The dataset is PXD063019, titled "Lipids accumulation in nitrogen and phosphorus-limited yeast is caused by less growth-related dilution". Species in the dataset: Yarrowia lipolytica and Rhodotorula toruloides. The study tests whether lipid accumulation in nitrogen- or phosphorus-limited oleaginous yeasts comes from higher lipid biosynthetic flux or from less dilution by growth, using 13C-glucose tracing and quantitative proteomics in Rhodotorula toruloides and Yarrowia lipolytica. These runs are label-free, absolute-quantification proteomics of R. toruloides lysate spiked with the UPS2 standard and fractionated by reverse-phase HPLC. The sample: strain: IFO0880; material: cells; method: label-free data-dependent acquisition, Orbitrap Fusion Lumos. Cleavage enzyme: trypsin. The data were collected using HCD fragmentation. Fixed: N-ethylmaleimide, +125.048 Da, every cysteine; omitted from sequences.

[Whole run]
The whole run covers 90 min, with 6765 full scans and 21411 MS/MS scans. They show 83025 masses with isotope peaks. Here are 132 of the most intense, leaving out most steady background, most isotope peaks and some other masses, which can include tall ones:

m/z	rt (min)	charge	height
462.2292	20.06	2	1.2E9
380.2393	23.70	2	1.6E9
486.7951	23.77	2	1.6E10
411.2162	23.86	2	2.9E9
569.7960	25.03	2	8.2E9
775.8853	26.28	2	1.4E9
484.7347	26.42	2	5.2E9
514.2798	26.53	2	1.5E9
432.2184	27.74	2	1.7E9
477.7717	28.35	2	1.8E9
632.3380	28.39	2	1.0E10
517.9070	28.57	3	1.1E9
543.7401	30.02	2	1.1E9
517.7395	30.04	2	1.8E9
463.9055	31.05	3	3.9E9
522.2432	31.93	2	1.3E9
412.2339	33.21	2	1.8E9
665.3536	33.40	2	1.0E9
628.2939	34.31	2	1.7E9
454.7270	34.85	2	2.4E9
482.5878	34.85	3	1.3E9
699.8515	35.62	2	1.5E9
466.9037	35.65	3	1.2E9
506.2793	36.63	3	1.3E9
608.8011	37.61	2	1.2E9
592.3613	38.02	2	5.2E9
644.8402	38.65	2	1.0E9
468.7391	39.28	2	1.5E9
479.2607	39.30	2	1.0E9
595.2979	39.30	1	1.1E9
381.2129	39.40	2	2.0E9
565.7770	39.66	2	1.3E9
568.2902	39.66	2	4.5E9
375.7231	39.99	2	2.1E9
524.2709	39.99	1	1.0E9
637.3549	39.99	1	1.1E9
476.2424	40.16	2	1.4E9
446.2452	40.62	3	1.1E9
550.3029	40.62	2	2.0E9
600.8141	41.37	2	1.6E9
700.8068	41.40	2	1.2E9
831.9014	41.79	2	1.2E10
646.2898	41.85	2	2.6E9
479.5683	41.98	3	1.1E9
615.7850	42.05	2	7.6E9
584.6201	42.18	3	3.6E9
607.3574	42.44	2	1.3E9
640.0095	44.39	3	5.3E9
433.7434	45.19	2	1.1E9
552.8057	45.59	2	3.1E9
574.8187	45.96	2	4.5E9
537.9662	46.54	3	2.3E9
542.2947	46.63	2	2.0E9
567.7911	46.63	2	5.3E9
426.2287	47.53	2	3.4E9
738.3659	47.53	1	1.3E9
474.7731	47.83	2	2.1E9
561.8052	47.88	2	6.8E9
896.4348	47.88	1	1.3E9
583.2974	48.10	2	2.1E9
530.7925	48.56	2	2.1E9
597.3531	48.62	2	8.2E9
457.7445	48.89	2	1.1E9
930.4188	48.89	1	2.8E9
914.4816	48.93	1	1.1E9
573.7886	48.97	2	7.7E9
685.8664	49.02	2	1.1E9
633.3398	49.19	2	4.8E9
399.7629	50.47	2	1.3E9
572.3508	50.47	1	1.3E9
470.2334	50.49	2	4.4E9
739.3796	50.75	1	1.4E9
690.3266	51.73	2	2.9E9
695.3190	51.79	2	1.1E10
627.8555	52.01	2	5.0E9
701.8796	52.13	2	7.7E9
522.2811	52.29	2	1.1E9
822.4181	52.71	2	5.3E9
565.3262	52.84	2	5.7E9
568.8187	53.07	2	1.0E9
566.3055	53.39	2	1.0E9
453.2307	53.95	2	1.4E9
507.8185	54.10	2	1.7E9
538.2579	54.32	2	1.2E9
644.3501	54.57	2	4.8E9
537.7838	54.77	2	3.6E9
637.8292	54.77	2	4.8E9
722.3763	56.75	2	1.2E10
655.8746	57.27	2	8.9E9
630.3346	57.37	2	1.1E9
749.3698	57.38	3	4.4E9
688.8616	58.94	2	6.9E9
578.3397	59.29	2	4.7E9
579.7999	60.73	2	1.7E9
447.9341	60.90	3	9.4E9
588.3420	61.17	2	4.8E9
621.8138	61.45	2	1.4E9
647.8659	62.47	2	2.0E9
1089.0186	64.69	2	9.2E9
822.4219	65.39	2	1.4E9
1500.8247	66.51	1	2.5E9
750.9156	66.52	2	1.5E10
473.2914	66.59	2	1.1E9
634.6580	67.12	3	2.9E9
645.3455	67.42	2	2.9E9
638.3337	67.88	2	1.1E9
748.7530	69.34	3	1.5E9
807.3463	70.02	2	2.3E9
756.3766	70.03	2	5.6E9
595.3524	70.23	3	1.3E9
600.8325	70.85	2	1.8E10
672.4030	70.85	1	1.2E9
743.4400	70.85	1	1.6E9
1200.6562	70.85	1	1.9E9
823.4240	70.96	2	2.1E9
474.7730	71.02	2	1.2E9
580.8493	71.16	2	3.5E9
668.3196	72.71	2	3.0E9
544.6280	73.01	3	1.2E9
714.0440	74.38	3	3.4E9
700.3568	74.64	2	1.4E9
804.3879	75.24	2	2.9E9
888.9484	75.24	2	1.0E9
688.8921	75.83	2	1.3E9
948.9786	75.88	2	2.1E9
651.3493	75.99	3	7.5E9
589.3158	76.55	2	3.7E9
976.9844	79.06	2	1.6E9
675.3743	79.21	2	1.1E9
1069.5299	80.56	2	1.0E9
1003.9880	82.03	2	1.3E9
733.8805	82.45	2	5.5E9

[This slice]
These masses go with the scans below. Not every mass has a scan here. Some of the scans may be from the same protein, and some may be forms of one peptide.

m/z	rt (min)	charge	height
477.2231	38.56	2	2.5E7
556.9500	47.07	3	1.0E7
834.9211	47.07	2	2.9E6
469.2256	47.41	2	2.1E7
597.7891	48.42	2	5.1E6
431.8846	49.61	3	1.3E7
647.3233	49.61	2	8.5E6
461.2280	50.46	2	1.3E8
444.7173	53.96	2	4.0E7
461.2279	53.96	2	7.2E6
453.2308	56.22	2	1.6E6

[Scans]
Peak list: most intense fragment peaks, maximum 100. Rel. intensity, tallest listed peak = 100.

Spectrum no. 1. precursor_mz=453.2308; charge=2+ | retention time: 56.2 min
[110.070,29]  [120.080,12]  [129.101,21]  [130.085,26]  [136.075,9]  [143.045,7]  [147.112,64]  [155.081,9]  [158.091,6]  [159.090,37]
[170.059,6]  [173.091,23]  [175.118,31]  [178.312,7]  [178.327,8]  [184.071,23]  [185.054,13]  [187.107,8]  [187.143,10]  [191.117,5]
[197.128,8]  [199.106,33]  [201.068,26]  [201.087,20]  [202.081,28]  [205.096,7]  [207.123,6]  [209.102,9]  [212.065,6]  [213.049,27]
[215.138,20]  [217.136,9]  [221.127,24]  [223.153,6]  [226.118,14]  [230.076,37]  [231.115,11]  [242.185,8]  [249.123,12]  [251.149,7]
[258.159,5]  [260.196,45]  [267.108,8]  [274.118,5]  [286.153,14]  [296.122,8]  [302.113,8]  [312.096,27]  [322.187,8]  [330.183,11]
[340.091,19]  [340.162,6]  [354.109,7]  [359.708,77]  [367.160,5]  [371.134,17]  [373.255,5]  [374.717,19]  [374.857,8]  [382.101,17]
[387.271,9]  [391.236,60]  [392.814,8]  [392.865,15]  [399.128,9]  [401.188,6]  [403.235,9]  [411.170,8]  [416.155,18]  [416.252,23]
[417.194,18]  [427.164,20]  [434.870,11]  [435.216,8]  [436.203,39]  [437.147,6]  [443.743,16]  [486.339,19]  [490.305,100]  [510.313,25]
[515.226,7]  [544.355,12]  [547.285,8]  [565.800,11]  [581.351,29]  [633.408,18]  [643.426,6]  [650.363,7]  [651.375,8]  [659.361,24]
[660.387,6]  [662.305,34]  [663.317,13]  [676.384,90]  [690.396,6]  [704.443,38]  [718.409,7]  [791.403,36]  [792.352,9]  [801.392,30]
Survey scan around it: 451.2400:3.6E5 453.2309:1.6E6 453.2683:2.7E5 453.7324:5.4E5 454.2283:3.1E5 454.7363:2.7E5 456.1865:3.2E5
Interpreted peaks: 147.112 y1 +K | 260.196 y2 +I | 391.236 y3 +M | 490.305 y4 +V | 676.384 y5 +W | 791.403 y6 +D | 230.076 b2 +ND | 416.155 b3 +W | 515.226 b4 +V | 129.101 y1-H2O | 130.085 y1-NH3 | 242.185 y2-H2O | 659.361 y5-NH3 | 330.183 y5-NH3^2+ | 212.065 b2-H2O | 213.049 b2-NH3 | 399.128 b3-NH3 | 202.081 a2 | 417.194 internal-WVM | 159.090 imm. W
Candidate: NDWVMIK, probability 99%

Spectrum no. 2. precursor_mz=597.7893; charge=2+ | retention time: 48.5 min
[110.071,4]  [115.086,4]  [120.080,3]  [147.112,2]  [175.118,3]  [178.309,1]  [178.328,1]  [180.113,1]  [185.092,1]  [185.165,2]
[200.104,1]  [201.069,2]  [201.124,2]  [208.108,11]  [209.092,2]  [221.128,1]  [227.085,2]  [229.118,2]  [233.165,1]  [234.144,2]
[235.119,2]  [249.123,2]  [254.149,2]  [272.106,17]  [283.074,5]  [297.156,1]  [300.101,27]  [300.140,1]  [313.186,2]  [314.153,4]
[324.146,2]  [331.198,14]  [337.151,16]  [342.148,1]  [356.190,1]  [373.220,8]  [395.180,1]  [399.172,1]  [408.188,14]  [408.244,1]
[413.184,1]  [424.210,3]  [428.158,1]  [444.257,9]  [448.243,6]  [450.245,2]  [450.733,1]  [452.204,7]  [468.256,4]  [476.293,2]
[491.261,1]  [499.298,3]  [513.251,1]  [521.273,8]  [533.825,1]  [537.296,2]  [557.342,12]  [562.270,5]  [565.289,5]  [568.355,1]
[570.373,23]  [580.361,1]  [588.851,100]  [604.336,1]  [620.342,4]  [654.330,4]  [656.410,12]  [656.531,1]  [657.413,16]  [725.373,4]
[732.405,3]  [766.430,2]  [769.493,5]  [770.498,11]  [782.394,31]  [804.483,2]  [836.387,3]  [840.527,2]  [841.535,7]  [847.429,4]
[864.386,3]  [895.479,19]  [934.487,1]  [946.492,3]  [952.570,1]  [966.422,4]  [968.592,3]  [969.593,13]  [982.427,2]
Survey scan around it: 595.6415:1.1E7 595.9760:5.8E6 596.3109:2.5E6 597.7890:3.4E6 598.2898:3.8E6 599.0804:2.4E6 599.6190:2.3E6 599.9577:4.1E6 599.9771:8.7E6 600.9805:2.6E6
Interpreted peaks: 147.112 y1 +K | 234.144 y2 +S | 331.198 y3 +P | 468.256 y4 +H | 654.330 y5 +W | 725.373 y6 +A | 782.394 y7 +G | 895.479 y8 +I | 448.243 y8^2+ | 562.270 y9^2+ +C | 300.101 b2 +AC | 413.184 b3 +I | 864.386 b7 | 313.186 y3-H2O | 450.245 y4-H2O | 272.106 a2 | 836.387 a7 | 395.180 internal-AWH | 399.172 internal-CIG | 452.204 internal-GAWH | 110.071 imm. H
Candidate: ACIGAWHPSK, probability 99%

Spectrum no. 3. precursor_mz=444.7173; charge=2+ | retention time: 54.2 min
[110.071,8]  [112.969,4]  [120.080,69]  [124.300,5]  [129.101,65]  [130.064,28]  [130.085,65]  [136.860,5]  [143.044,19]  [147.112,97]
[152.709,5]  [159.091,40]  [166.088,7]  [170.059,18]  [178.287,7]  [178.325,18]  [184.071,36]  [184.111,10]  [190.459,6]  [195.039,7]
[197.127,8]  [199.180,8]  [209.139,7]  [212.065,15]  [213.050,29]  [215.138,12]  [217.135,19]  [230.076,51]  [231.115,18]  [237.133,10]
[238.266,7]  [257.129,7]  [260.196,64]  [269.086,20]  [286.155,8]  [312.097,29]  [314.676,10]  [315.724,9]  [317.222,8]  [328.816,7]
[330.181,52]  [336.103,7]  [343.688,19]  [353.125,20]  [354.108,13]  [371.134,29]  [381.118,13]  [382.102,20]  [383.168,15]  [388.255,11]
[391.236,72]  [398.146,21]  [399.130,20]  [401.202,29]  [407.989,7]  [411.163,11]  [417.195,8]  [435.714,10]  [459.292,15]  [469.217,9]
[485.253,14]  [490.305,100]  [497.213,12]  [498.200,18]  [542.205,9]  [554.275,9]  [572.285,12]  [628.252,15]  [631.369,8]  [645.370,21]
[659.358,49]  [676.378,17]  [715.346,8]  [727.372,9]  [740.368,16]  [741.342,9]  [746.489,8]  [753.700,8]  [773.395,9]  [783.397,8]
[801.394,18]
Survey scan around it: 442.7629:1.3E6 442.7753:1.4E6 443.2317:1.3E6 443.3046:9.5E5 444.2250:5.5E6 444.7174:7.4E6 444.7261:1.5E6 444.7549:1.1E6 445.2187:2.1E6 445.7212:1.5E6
Compared with scan 1, the neutral mass is about 17.03 Da lighter. Shared peaks include that scan's y1, y2, y3, y4 and y5. Shifted by that mass: that scan's b2 to 213.050, b3 to 399.130, b4 to 498.200.
Interpreted peaks: 147.112 y1 +K | 260.196 y2 +I | 391.236 y3 +M | 490.305 y4 +V | 676.378 y5 +W | 213.050 b2 +N(-nh3)D | 399.130 b3 +W | 498.200 b4 +V | 129.101 y1-H2O | 130.085 y1-NH3 | 659.358 y5-NH3 | 330.181 y5-NH3^2+ | 773.395 y6-H2O | 195.039 b2-H2O | 381.118 b3-H2O | 382.102 b3-NH3 | 371.134 a3 | 435.714 parent-H2O^2+ | 231.115 internal-VM | 286.155 internal-WV | 417.195 internal-WVM | 159.091 imm. W
Candidate: N(-nh3)DWVMIK, probability 60%

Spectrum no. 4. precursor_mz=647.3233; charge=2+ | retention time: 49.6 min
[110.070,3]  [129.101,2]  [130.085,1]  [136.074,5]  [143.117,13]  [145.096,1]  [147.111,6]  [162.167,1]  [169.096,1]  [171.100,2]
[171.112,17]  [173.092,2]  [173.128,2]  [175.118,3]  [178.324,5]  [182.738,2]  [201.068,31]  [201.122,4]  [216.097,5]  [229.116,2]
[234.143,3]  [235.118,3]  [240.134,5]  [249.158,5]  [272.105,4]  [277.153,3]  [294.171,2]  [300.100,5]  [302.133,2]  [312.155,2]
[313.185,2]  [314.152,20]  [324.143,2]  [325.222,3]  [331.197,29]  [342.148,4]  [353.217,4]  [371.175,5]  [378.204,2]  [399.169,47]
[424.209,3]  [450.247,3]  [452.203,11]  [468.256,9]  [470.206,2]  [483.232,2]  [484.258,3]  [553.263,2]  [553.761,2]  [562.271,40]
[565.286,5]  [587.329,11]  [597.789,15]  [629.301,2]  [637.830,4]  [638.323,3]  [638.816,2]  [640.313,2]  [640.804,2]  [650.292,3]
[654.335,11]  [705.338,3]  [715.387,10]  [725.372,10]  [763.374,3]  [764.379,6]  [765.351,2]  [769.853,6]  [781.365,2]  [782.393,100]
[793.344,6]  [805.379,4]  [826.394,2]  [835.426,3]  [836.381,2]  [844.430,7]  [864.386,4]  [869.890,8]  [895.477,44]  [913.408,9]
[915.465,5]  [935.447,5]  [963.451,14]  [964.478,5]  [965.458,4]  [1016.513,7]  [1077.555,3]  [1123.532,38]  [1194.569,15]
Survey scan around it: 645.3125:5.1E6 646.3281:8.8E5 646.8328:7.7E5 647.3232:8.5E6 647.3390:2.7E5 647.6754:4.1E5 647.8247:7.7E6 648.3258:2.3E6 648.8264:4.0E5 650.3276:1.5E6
Against scan 2, this peptide measures about 99.07 Da heavier. Recurring here: that scan's y2, y3, y4, y5, y6, y7, y8 and y9^2+. Moved by the same mass: scan 2's b2 to 399.169 (b3 here), b7 to 963.451 (b8 here).
Interpreted peaks: 147.111 y1 +K | 234.143 y2 +S | 331.197 y3 +P | 468.256 y4 +H | 654.335 y5 +W | 725.372 y6 +A | 782.393 y7 +G | 895.477 y8 +I | 1123.532 y9 +C | 562.271 y9^2+ | 1194.569 y10 +A | 597.789 y10^2+ | 171.112 b2 +VA | 399.169 b3 +C | 640.313 b6 +IGA | 826.394 b7 +W | 963.451 b8 +H | 129.101 y1-H2O | 130.085 y1-NH3 | 313.185 y3-H2O | 450.247 y4-H2O | 764.379 y7-H2O | 553.263 y9-H2O^2+ | 553.761 y9-NH3^2+ | 143.117 a2 | 371.175 a3 | 638.323 parent-H2O^2+ | 638.816 parent-NH3^2+ | 235.118 internal-HP | 272.105 internal-AC-CO | 300.100 internal-AC | 314.152 internal-CI-CO | 324.143 internal-WH | 342.148 internal-CI | 452.203 internal-GAWH | 470.206 internal-ACIG | 110.070 imm. H
Candidate: VACIGAWHPSK, probability 99%

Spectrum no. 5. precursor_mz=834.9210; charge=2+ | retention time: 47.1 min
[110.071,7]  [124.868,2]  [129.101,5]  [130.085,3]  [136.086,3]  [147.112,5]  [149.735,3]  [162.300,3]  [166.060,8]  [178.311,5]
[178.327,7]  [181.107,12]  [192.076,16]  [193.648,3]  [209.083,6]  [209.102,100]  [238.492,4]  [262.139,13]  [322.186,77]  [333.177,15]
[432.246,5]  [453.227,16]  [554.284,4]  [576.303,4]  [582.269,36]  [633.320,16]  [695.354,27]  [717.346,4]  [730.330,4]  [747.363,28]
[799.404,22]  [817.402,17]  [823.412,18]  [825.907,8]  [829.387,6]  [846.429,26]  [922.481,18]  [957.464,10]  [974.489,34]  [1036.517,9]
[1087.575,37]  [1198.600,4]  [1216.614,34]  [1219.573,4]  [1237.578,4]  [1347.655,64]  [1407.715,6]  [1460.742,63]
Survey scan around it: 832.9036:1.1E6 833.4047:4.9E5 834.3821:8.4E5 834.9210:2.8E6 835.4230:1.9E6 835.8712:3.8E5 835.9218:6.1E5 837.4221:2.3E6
Interpreted peaks: 147.112 y1 +K | 262.139 y2 +D | 333.177 y3 +A | 432.246 y4 +V | 576.303 y6 +GS | 633.320 y7 +G | 747.363 y8 +N | 846.429 y9 +V | 974.489 y10 +Q | 1087.575 y11 +I | 1216.614 y12 +E | 1347.655 y13 +M | 1460.742 y14 +L | 799.404 y15^2+ +H | 209.102 b2 +AH | 322.186 b3 +L | 453.227 b4 +M | 582.269 b5 +E | 695.354 b6 +I | 823.412 b7 +Q | 922.481 b8 +V | 1036.517 b9 +N | 1407.715 b14 | 129.101 y1-H2O | 130.085 y1-NH3 | 730.330 y8-NH3 | 957.464 y10-NH3 | 1198.600 y12-H2O | 181.107 a2 | 110.071 imm. H
Candidate: AHLMEIQVNGGSVADK, probability 99%

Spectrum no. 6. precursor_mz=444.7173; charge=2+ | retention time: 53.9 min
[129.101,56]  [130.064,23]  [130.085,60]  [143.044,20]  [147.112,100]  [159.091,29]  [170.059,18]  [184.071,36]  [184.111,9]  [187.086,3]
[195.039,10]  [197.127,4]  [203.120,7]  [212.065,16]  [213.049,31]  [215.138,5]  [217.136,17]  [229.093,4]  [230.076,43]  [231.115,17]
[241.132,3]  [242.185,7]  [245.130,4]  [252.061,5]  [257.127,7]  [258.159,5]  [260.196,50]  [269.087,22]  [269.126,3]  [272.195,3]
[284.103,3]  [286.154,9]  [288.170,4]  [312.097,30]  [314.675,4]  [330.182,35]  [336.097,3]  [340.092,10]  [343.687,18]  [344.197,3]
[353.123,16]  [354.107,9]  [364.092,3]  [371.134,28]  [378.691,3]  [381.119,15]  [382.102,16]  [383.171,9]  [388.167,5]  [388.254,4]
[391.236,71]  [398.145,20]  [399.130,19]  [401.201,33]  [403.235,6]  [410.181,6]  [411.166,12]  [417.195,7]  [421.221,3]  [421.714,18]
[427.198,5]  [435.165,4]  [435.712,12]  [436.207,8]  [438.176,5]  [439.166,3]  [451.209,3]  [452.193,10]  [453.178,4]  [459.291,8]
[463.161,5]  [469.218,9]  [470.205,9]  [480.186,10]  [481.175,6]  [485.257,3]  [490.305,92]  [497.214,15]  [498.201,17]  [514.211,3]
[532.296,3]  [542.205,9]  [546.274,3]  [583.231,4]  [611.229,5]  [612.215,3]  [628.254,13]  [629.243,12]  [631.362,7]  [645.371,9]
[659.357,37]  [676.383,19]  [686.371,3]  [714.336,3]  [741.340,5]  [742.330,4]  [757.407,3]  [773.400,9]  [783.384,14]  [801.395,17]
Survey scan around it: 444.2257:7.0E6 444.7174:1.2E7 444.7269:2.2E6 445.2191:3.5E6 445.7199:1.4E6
Against scan 1, this peptide measures about 17.03 Da lighter. The peaks in common include scan 1's y1, y2, y3, y4 and y5. Moved by the same mass: scan 1's b2 to 213.049, b3 to 399.130, b4 to 498.201.
Interpreted peaks: 147.112 y1 +K | 260.196 y2 +I | 391.236 y3 +M | 490.305 y4 +V | 676.383 y5 +W | 213.049 b2 +N(-nh3)D | 399.130 b3 +W | 498.201 b4 +V | 629.243 b5 +M | 742.330 b6 +I | 129.101 y1-H2O | 130.085 y1-NH3 | 242.185 y2-H2O | 659.357 y5-NH3 | 330.182 y5-NH3^2+ | 773.400 y6-H2O | 195.039 b2-H2O | 381.119 b3-H2O | 382.102 b3-NH3 | 480.186 b4-H2O | 481.175 b4-NH3 | 611.229 b5-H2O | 612.215 b5-NH3 | 371.134 a3 | 470.205 a4 | 435.712 parent-H2O^2+ | 436.207 parent-NH3^2+ | 203.120 internal-VM-CO | 217.136 internal-MI-CO | 231.115 internal-VM | 245.130 internal-MI | 258.159 internal-WV-CO | 286.154 internal-WV | 344.197 internal-VMI | 417.195 internal-WVM | 159.091 imm. W
Candidate: N(-nh3)DWVMIK, probability 70%

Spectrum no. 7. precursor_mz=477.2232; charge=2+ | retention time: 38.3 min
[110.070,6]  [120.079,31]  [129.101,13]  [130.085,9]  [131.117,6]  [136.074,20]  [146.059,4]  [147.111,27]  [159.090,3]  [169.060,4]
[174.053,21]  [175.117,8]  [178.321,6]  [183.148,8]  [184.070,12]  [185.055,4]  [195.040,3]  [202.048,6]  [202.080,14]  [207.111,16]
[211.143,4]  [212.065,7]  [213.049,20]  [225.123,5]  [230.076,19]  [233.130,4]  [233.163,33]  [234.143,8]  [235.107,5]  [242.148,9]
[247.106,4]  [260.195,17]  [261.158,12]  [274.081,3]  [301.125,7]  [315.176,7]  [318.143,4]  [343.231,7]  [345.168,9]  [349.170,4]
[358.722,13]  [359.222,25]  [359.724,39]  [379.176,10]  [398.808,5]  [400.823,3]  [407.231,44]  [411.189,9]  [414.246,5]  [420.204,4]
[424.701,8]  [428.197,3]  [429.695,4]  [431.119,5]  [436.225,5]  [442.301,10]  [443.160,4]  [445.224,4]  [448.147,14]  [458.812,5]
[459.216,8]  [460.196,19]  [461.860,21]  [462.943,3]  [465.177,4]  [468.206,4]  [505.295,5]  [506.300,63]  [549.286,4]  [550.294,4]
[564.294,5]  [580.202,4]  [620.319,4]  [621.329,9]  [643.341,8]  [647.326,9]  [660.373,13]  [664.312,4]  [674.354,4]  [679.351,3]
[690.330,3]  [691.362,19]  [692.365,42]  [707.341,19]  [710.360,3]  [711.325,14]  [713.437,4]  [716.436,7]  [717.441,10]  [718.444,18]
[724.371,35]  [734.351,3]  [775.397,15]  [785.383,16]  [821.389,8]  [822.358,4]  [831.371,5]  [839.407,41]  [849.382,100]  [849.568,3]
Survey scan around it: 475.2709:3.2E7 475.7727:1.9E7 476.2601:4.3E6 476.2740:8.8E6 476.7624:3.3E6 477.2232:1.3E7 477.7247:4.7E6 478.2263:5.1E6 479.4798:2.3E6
Relative to scan 1, the neutral mass is about 47.98 Da heavier. Shared peaks include scan 1's b2, y1 and y2. Moved by the same mass: scan 1's y5 to 724.371, y6 to 839.407.
Interpreted peaks: 147.111 y1 +K | 260.195 y2 +I | 407.231 y3 +M(ox) | 506.300 y4 +V | 724.371 y5 +W(diox) | 839.407 y6 +D | 420.204 y6^2+ | 230.076 b2 +ND | 448.147 b3 +W(diox) | 129.101 y1-H2O | 130.085 y1-NH3 | 343.231 y3-CH4SO | 442.301 y4-CH4SO | 660.373 y5-CH4SO | 707.341 y5-NH3 | 775.397 y6-CH4SO | 821.389 y6-H2O | 822.358 y6-NH3 | 411.189 y6-H2O^2+ | 212.065 b2-H2O | 213.049 b2-NH3 | 431.119 b3-NH3 | 202.080 a2 | 445.224 parent-CH4SO^2+ | 465.177 internal-W(diox)VM(ox) | 580.202 internal-DW(diox)VM(ox) | 159.090 imm. W
Candidate: NDW(diox)VM(ox)IK, probability 90%

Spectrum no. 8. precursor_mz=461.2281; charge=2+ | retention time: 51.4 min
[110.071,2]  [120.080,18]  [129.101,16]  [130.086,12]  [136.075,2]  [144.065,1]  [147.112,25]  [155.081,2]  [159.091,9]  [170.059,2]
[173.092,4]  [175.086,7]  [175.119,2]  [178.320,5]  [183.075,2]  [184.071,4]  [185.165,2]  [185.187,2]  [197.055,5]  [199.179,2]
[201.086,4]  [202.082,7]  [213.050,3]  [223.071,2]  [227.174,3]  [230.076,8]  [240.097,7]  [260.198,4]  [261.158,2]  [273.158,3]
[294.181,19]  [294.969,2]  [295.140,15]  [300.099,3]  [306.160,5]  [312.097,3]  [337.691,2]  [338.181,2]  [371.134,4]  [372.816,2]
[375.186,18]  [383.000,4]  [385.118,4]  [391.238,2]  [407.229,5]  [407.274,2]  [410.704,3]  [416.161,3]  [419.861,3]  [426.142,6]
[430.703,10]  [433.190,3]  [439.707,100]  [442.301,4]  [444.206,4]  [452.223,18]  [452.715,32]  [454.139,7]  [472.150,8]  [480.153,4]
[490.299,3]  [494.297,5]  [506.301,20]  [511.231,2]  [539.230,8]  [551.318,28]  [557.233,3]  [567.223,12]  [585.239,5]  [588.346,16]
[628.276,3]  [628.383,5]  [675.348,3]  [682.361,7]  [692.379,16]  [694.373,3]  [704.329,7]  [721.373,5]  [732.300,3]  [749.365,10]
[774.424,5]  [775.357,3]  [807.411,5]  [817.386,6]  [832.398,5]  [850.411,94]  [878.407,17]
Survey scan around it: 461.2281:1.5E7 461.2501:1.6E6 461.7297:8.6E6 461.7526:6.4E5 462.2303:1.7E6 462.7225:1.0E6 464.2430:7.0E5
Against scan 1, this peptide measures about 15.99 Da heavier. Shared peaks include that scan's b2, b3, y1 and y2. Moved by the same mass: scan 1's y3 to 407.229, y4 to 506.301, y5 to 692.379, y6 to 807.411.
Interpreted peaks: 147.112 y1 +K | 260.198 y2 +I | 407.229 y3 +M(ox) | 506.301 y4 +V | 692.379 y5 +W | 807.411 y6 +D | 230.076 b2 +ND | 416.161 b3 +W | 775.357 b6 +VM(ox)I | 129.101 y1-H2O | 130.086 y1-NH3 | 442.301 y4-CH4SO | 628.383 y5-CH4SO | 675.348 y5-NH3 | 338.181 y5-NH3^2+ | 213.050 b2-NH3 | 202.082 a2 | 452.223 parent-H2O^2+ | 452.715 parent-NH3^2+ | 433.190 internal-WVM(ox) | 159.091 imm. W
Candidate: NDWVM(ox)IK, probability 99%

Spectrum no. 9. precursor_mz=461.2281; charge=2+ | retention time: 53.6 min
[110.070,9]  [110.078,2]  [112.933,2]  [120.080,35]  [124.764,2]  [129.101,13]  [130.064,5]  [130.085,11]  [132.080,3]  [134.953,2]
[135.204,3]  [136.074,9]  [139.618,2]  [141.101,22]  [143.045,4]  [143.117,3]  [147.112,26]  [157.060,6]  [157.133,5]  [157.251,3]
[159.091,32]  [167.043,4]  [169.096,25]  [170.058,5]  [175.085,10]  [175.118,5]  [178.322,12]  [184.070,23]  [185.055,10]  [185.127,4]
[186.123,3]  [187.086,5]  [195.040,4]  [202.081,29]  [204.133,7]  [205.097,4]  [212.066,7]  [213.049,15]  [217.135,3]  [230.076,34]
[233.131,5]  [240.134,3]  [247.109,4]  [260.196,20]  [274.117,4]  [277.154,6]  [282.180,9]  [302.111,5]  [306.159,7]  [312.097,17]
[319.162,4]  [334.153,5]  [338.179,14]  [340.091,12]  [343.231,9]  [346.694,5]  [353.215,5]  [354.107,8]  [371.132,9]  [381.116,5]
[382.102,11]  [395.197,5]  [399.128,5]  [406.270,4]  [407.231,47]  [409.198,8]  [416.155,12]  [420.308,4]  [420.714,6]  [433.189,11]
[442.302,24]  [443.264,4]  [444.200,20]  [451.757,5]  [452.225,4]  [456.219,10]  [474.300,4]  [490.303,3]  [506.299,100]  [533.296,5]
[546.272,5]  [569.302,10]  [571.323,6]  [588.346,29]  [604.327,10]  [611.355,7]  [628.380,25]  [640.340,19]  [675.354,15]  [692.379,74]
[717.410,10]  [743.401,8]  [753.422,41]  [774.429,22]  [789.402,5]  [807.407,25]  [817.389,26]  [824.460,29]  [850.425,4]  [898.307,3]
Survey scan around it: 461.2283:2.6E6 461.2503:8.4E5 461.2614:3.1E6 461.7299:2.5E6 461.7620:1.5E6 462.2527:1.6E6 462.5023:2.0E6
Same precursor as scan 8, but 2 min later. Recurring here: scan 8's b2, b3, y1, y2, y3, y4, y5 and y6.
Interpreted peaks: 147.112 y1 +K | 260.196 y2 +I | 407.231 y3 +M(ox) | 506.299 y4 +V | 692.379 y5 +W | 346.694 y5^2+ | 807.407 y6 +D | 230.076 b2 +ND | 416.155 b3 +W | 129.101 y1-H2O | 130.085 y1-NH3 | 343.231 y3-CH4SO | 442.302 y4-CH4SO | 628.380 y5-CH4SO | 675.354 y5-NH3 | 338.179 y5-NH3^2+ | 743.401 y6-CH4SO | 789.402 y6-H2O | 395.197 y6-H2O^2+ | 212.066 b2-H2O | 213.049 b2-NH3 | 399.128 b3-NH3 | 202.081 a2 | 452.225 parent-H2O^2+ | 433.189 internal-WVM(ox) | 546.272 internal-WVM(ox)I | 159.091 imm. W
Candidate: NDWVM(ox)IK, probability 99%

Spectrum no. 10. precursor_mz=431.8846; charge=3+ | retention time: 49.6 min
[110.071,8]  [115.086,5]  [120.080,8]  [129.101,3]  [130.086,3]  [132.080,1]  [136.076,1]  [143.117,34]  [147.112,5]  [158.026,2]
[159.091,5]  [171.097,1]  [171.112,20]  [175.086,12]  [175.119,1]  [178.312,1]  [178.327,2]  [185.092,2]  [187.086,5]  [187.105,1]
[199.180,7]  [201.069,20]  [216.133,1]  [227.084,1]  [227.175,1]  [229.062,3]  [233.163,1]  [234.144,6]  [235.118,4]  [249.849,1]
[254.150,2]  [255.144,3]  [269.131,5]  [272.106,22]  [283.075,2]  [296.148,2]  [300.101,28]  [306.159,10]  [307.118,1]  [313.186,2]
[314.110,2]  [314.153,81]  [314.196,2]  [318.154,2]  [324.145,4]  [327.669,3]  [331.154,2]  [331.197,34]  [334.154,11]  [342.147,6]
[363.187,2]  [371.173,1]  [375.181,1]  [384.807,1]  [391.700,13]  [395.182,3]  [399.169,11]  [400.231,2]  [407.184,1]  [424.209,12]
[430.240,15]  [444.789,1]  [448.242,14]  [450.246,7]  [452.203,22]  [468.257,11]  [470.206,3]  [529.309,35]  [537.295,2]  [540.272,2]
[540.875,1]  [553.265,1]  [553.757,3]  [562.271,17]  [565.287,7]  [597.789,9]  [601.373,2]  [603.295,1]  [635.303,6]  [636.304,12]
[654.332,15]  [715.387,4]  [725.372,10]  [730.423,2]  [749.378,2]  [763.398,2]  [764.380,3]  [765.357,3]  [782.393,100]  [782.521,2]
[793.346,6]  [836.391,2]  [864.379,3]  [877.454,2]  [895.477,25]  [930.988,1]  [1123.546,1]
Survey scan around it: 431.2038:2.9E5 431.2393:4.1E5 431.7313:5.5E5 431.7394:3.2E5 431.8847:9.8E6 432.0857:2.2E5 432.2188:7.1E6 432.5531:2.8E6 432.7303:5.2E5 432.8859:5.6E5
Same neutral mass as scan 4, at another charge and at about the same time. Recurring here: that scan's y3, y4, y5, y6, y7, y8, y9^2+ and y10^2+.
Interpreted peaks: 147.112 y1 +K | 234.144 y2 +S | 331.197 y3 +P | 468.257 y4 +H | 654.332 y5 +W | 327.669 y5^2+ | 725.372 y6 +A | 363.187 y6^2+ | 782.393 y7 +G | 391.700 y7^2+ | 895.477 y8 +I | 448.242 y8^2+ | 562.271 y9^2+ +C | 375.181 y9^3+ | 597.789 y10^2+ +A | 171.112 b2 +VA | 399.169 b3 +C | 129.101 y1-H2O | 130.086 y1-NH3 | 216.133 y2-H2O | 313.186 y3-H2O | 450.246 y4-H2O | 764.380 y7-H2O | 553.265 y9-H2O^2+ | 553.757 y9-NH3^2+ | 143.117 a2 | 371.173 a3 | 185.092 internal-PS | 235.118 internal-HP | 272.106 internal-AC-CO | 296.148 internal-WH-CO | 300.101 internal-AC | 314.153 internal-CI-CO | 324.145 internal-WH | 342.147 internal-CI | 395.182 internal-AWH | 452.203 internal-GAWH | 470.206 internal-ACIG | 110.071 imm. H | 159.091 imm. W
Candidate: VACIGAWHPSK, probability 99%

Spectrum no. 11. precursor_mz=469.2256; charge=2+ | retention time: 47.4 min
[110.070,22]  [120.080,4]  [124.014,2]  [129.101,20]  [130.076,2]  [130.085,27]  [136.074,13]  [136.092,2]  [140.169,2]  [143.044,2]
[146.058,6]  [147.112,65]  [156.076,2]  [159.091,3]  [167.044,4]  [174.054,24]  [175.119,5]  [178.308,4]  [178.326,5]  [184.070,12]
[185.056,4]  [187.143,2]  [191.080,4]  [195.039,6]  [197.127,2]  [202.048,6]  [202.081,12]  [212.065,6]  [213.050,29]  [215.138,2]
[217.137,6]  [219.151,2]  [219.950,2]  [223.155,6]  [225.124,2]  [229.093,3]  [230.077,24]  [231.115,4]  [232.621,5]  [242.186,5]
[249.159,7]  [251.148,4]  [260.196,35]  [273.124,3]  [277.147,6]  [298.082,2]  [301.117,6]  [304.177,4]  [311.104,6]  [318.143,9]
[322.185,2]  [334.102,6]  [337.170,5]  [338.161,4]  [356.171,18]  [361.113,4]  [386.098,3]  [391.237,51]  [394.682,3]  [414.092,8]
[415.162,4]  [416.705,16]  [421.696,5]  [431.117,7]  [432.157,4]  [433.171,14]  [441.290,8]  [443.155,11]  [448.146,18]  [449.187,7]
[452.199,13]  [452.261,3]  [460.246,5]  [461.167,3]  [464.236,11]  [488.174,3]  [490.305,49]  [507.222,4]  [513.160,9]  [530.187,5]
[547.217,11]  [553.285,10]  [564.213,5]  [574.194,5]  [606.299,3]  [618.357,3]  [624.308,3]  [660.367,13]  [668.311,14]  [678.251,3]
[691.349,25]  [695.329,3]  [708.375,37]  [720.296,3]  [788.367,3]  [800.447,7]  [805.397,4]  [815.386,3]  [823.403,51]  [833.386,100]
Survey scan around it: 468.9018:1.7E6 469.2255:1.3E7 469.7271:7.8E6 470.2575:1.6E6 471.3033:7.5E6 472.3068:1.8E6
Against scan 7, the neutral mass is about 16.00 Da lighter. Recurring here: that scan's b2, b3, y1 and y2. Moved by the same mass: that scan's y3 to 391.237, y4 to 490.305, y5 to 708.375, y6 to 823.403.
Interpreted peaks: 147.112 y1 +K | 260.196 y2 +I | 391.237 y3 +M | 490.305 y4 +V | 708.375 y5 +W(diox) | 823.403 y6 +D | 230.077 b2 +ND | 448.146 b3 +W(diox) | 547.217 b4 +V | 678.251 b5 +M | 129.101 y1-H2O | 130.085 y1-NH3 | 242.186 y2-H2O | 691.349 y5-NH3 | 805.397 y6-H2O | 212.065 b2-H2O | 213.050 b2-NH3 | 431.117 b3-NH3 | 530.187 b4-NH3 | 202.081 a2 | 231.115 internal-VM | 318.143 internal-W(diox)V | 334.102 internal-DW(diox) | 433.171 internal-DW(diox)V | 449.187 internal-W(diox)VM | 564.213 internal-DW(diox)VM | 159.091 imm. W
Candidate: NDW(diox)VMIK, probability 90%

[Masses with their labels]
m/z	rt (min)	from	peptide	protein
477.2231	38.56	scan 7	NDW(diox)VM(ox)IK	BY PROTMAP: gi|342319576|gb|EGU11523.1| 60S ribosomal protein L3 [Rhodotorula glutinis ATCC 204091] (A0A0K3CE84)
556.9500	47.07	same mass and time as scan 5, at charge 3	AHLMEIQVNGGSVADK	BY PROTMAP: gi|342319576|gb|EGU11523.1| 60S ribosomal protein L3 [Rhodotorula glutinis ATCC 204091] (A0A0K3CE84)
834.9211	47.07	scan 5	AHLMEIQVNGGSVADK	BY PROTMAP: gi|342319576|gb|EGU11523.1| 60S ribosomal protein L3 [Rhodotorula glutinis ATCC 204091] (A0A0K3CE84)
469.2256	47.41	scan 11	NDW(diox)VMIK	BY PROTMAP: gi|342319576|gb|EGU11523.1| 60S ribosomal protein L3 [Rhodotorula glutinis ATCC 204091] (A0A0K3CE84)
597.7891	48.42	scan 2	ACIGAWHPSK	BY PROTMAP: gi|342319576|gb|EGU11523.1| 60S ribosomal protein L3 [Rhodotorula glutinis ATCC 204091] (A0A0K3CE84)
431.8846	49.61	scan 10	VACIGAWHPSK	BY PROTMAP: gi|342319576|gb|EGU11523.1| 60S ribosomal protein L3 [Rhodotorula glutinis ATCC 204091] (A0A0K3CE84)
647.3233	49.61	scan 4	VACIGAWHPSK	BY PROTMAP: gi|342319576|gb|EGU11523.1| 60S ribosomal protein L3 [Rhodotorula glutinis ATCC 204091] (A0A0K3CE84)
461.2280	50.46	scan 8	NDWVM(ox)IK	BY PROTMAP: gi|342319576|gb|EGU11523.1| 60S ribosomal protein L3 [Rhodotorula glutinis ATCC 204091] (A0A0K3CE84)
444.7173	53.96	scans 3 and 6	N(-nh3)DWVMIK (uncertain)	BY PROTMAP: gi|342319576|gb|EGU11523.1| 60S ribosomal protein L3 [Rhodotorula glutinis ATCC 204091] (A0A0K3CE84), if the peptide is right
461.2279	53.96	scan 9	NDWVM(ox)IK	BY PROTMAP: gi|342319576|gb|EGU11523.1| 60S ribosomal protein L3 [Rhodotorula glutinis ATCC 204091] (A0A0K3CE84)
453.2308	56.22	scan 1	NDWVMIK	BY PROTMAP: gi|342319576|gb|EGU11523.1| 60S ribosomal protein L3 [Rhodotorula glutinis ATCC 204091] (A0A0K3CE84)

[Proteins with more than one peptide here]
- Scans 1, 2, 4, 5, 7, 8, 9, 10 and 11: 4 peptides of BY PROTMAP: gi|342319576|gb|EGU11523.1| 60S ribosomal protein L3 [Rhodotorula glutinis ATCC 204091] (FGENESH: predicted gene_6.36, A0A0K3CE84). These scans cover residues 227-242, 300-310 and 370-376 of its 439 residues. Scans 3 and 6 may belong here too.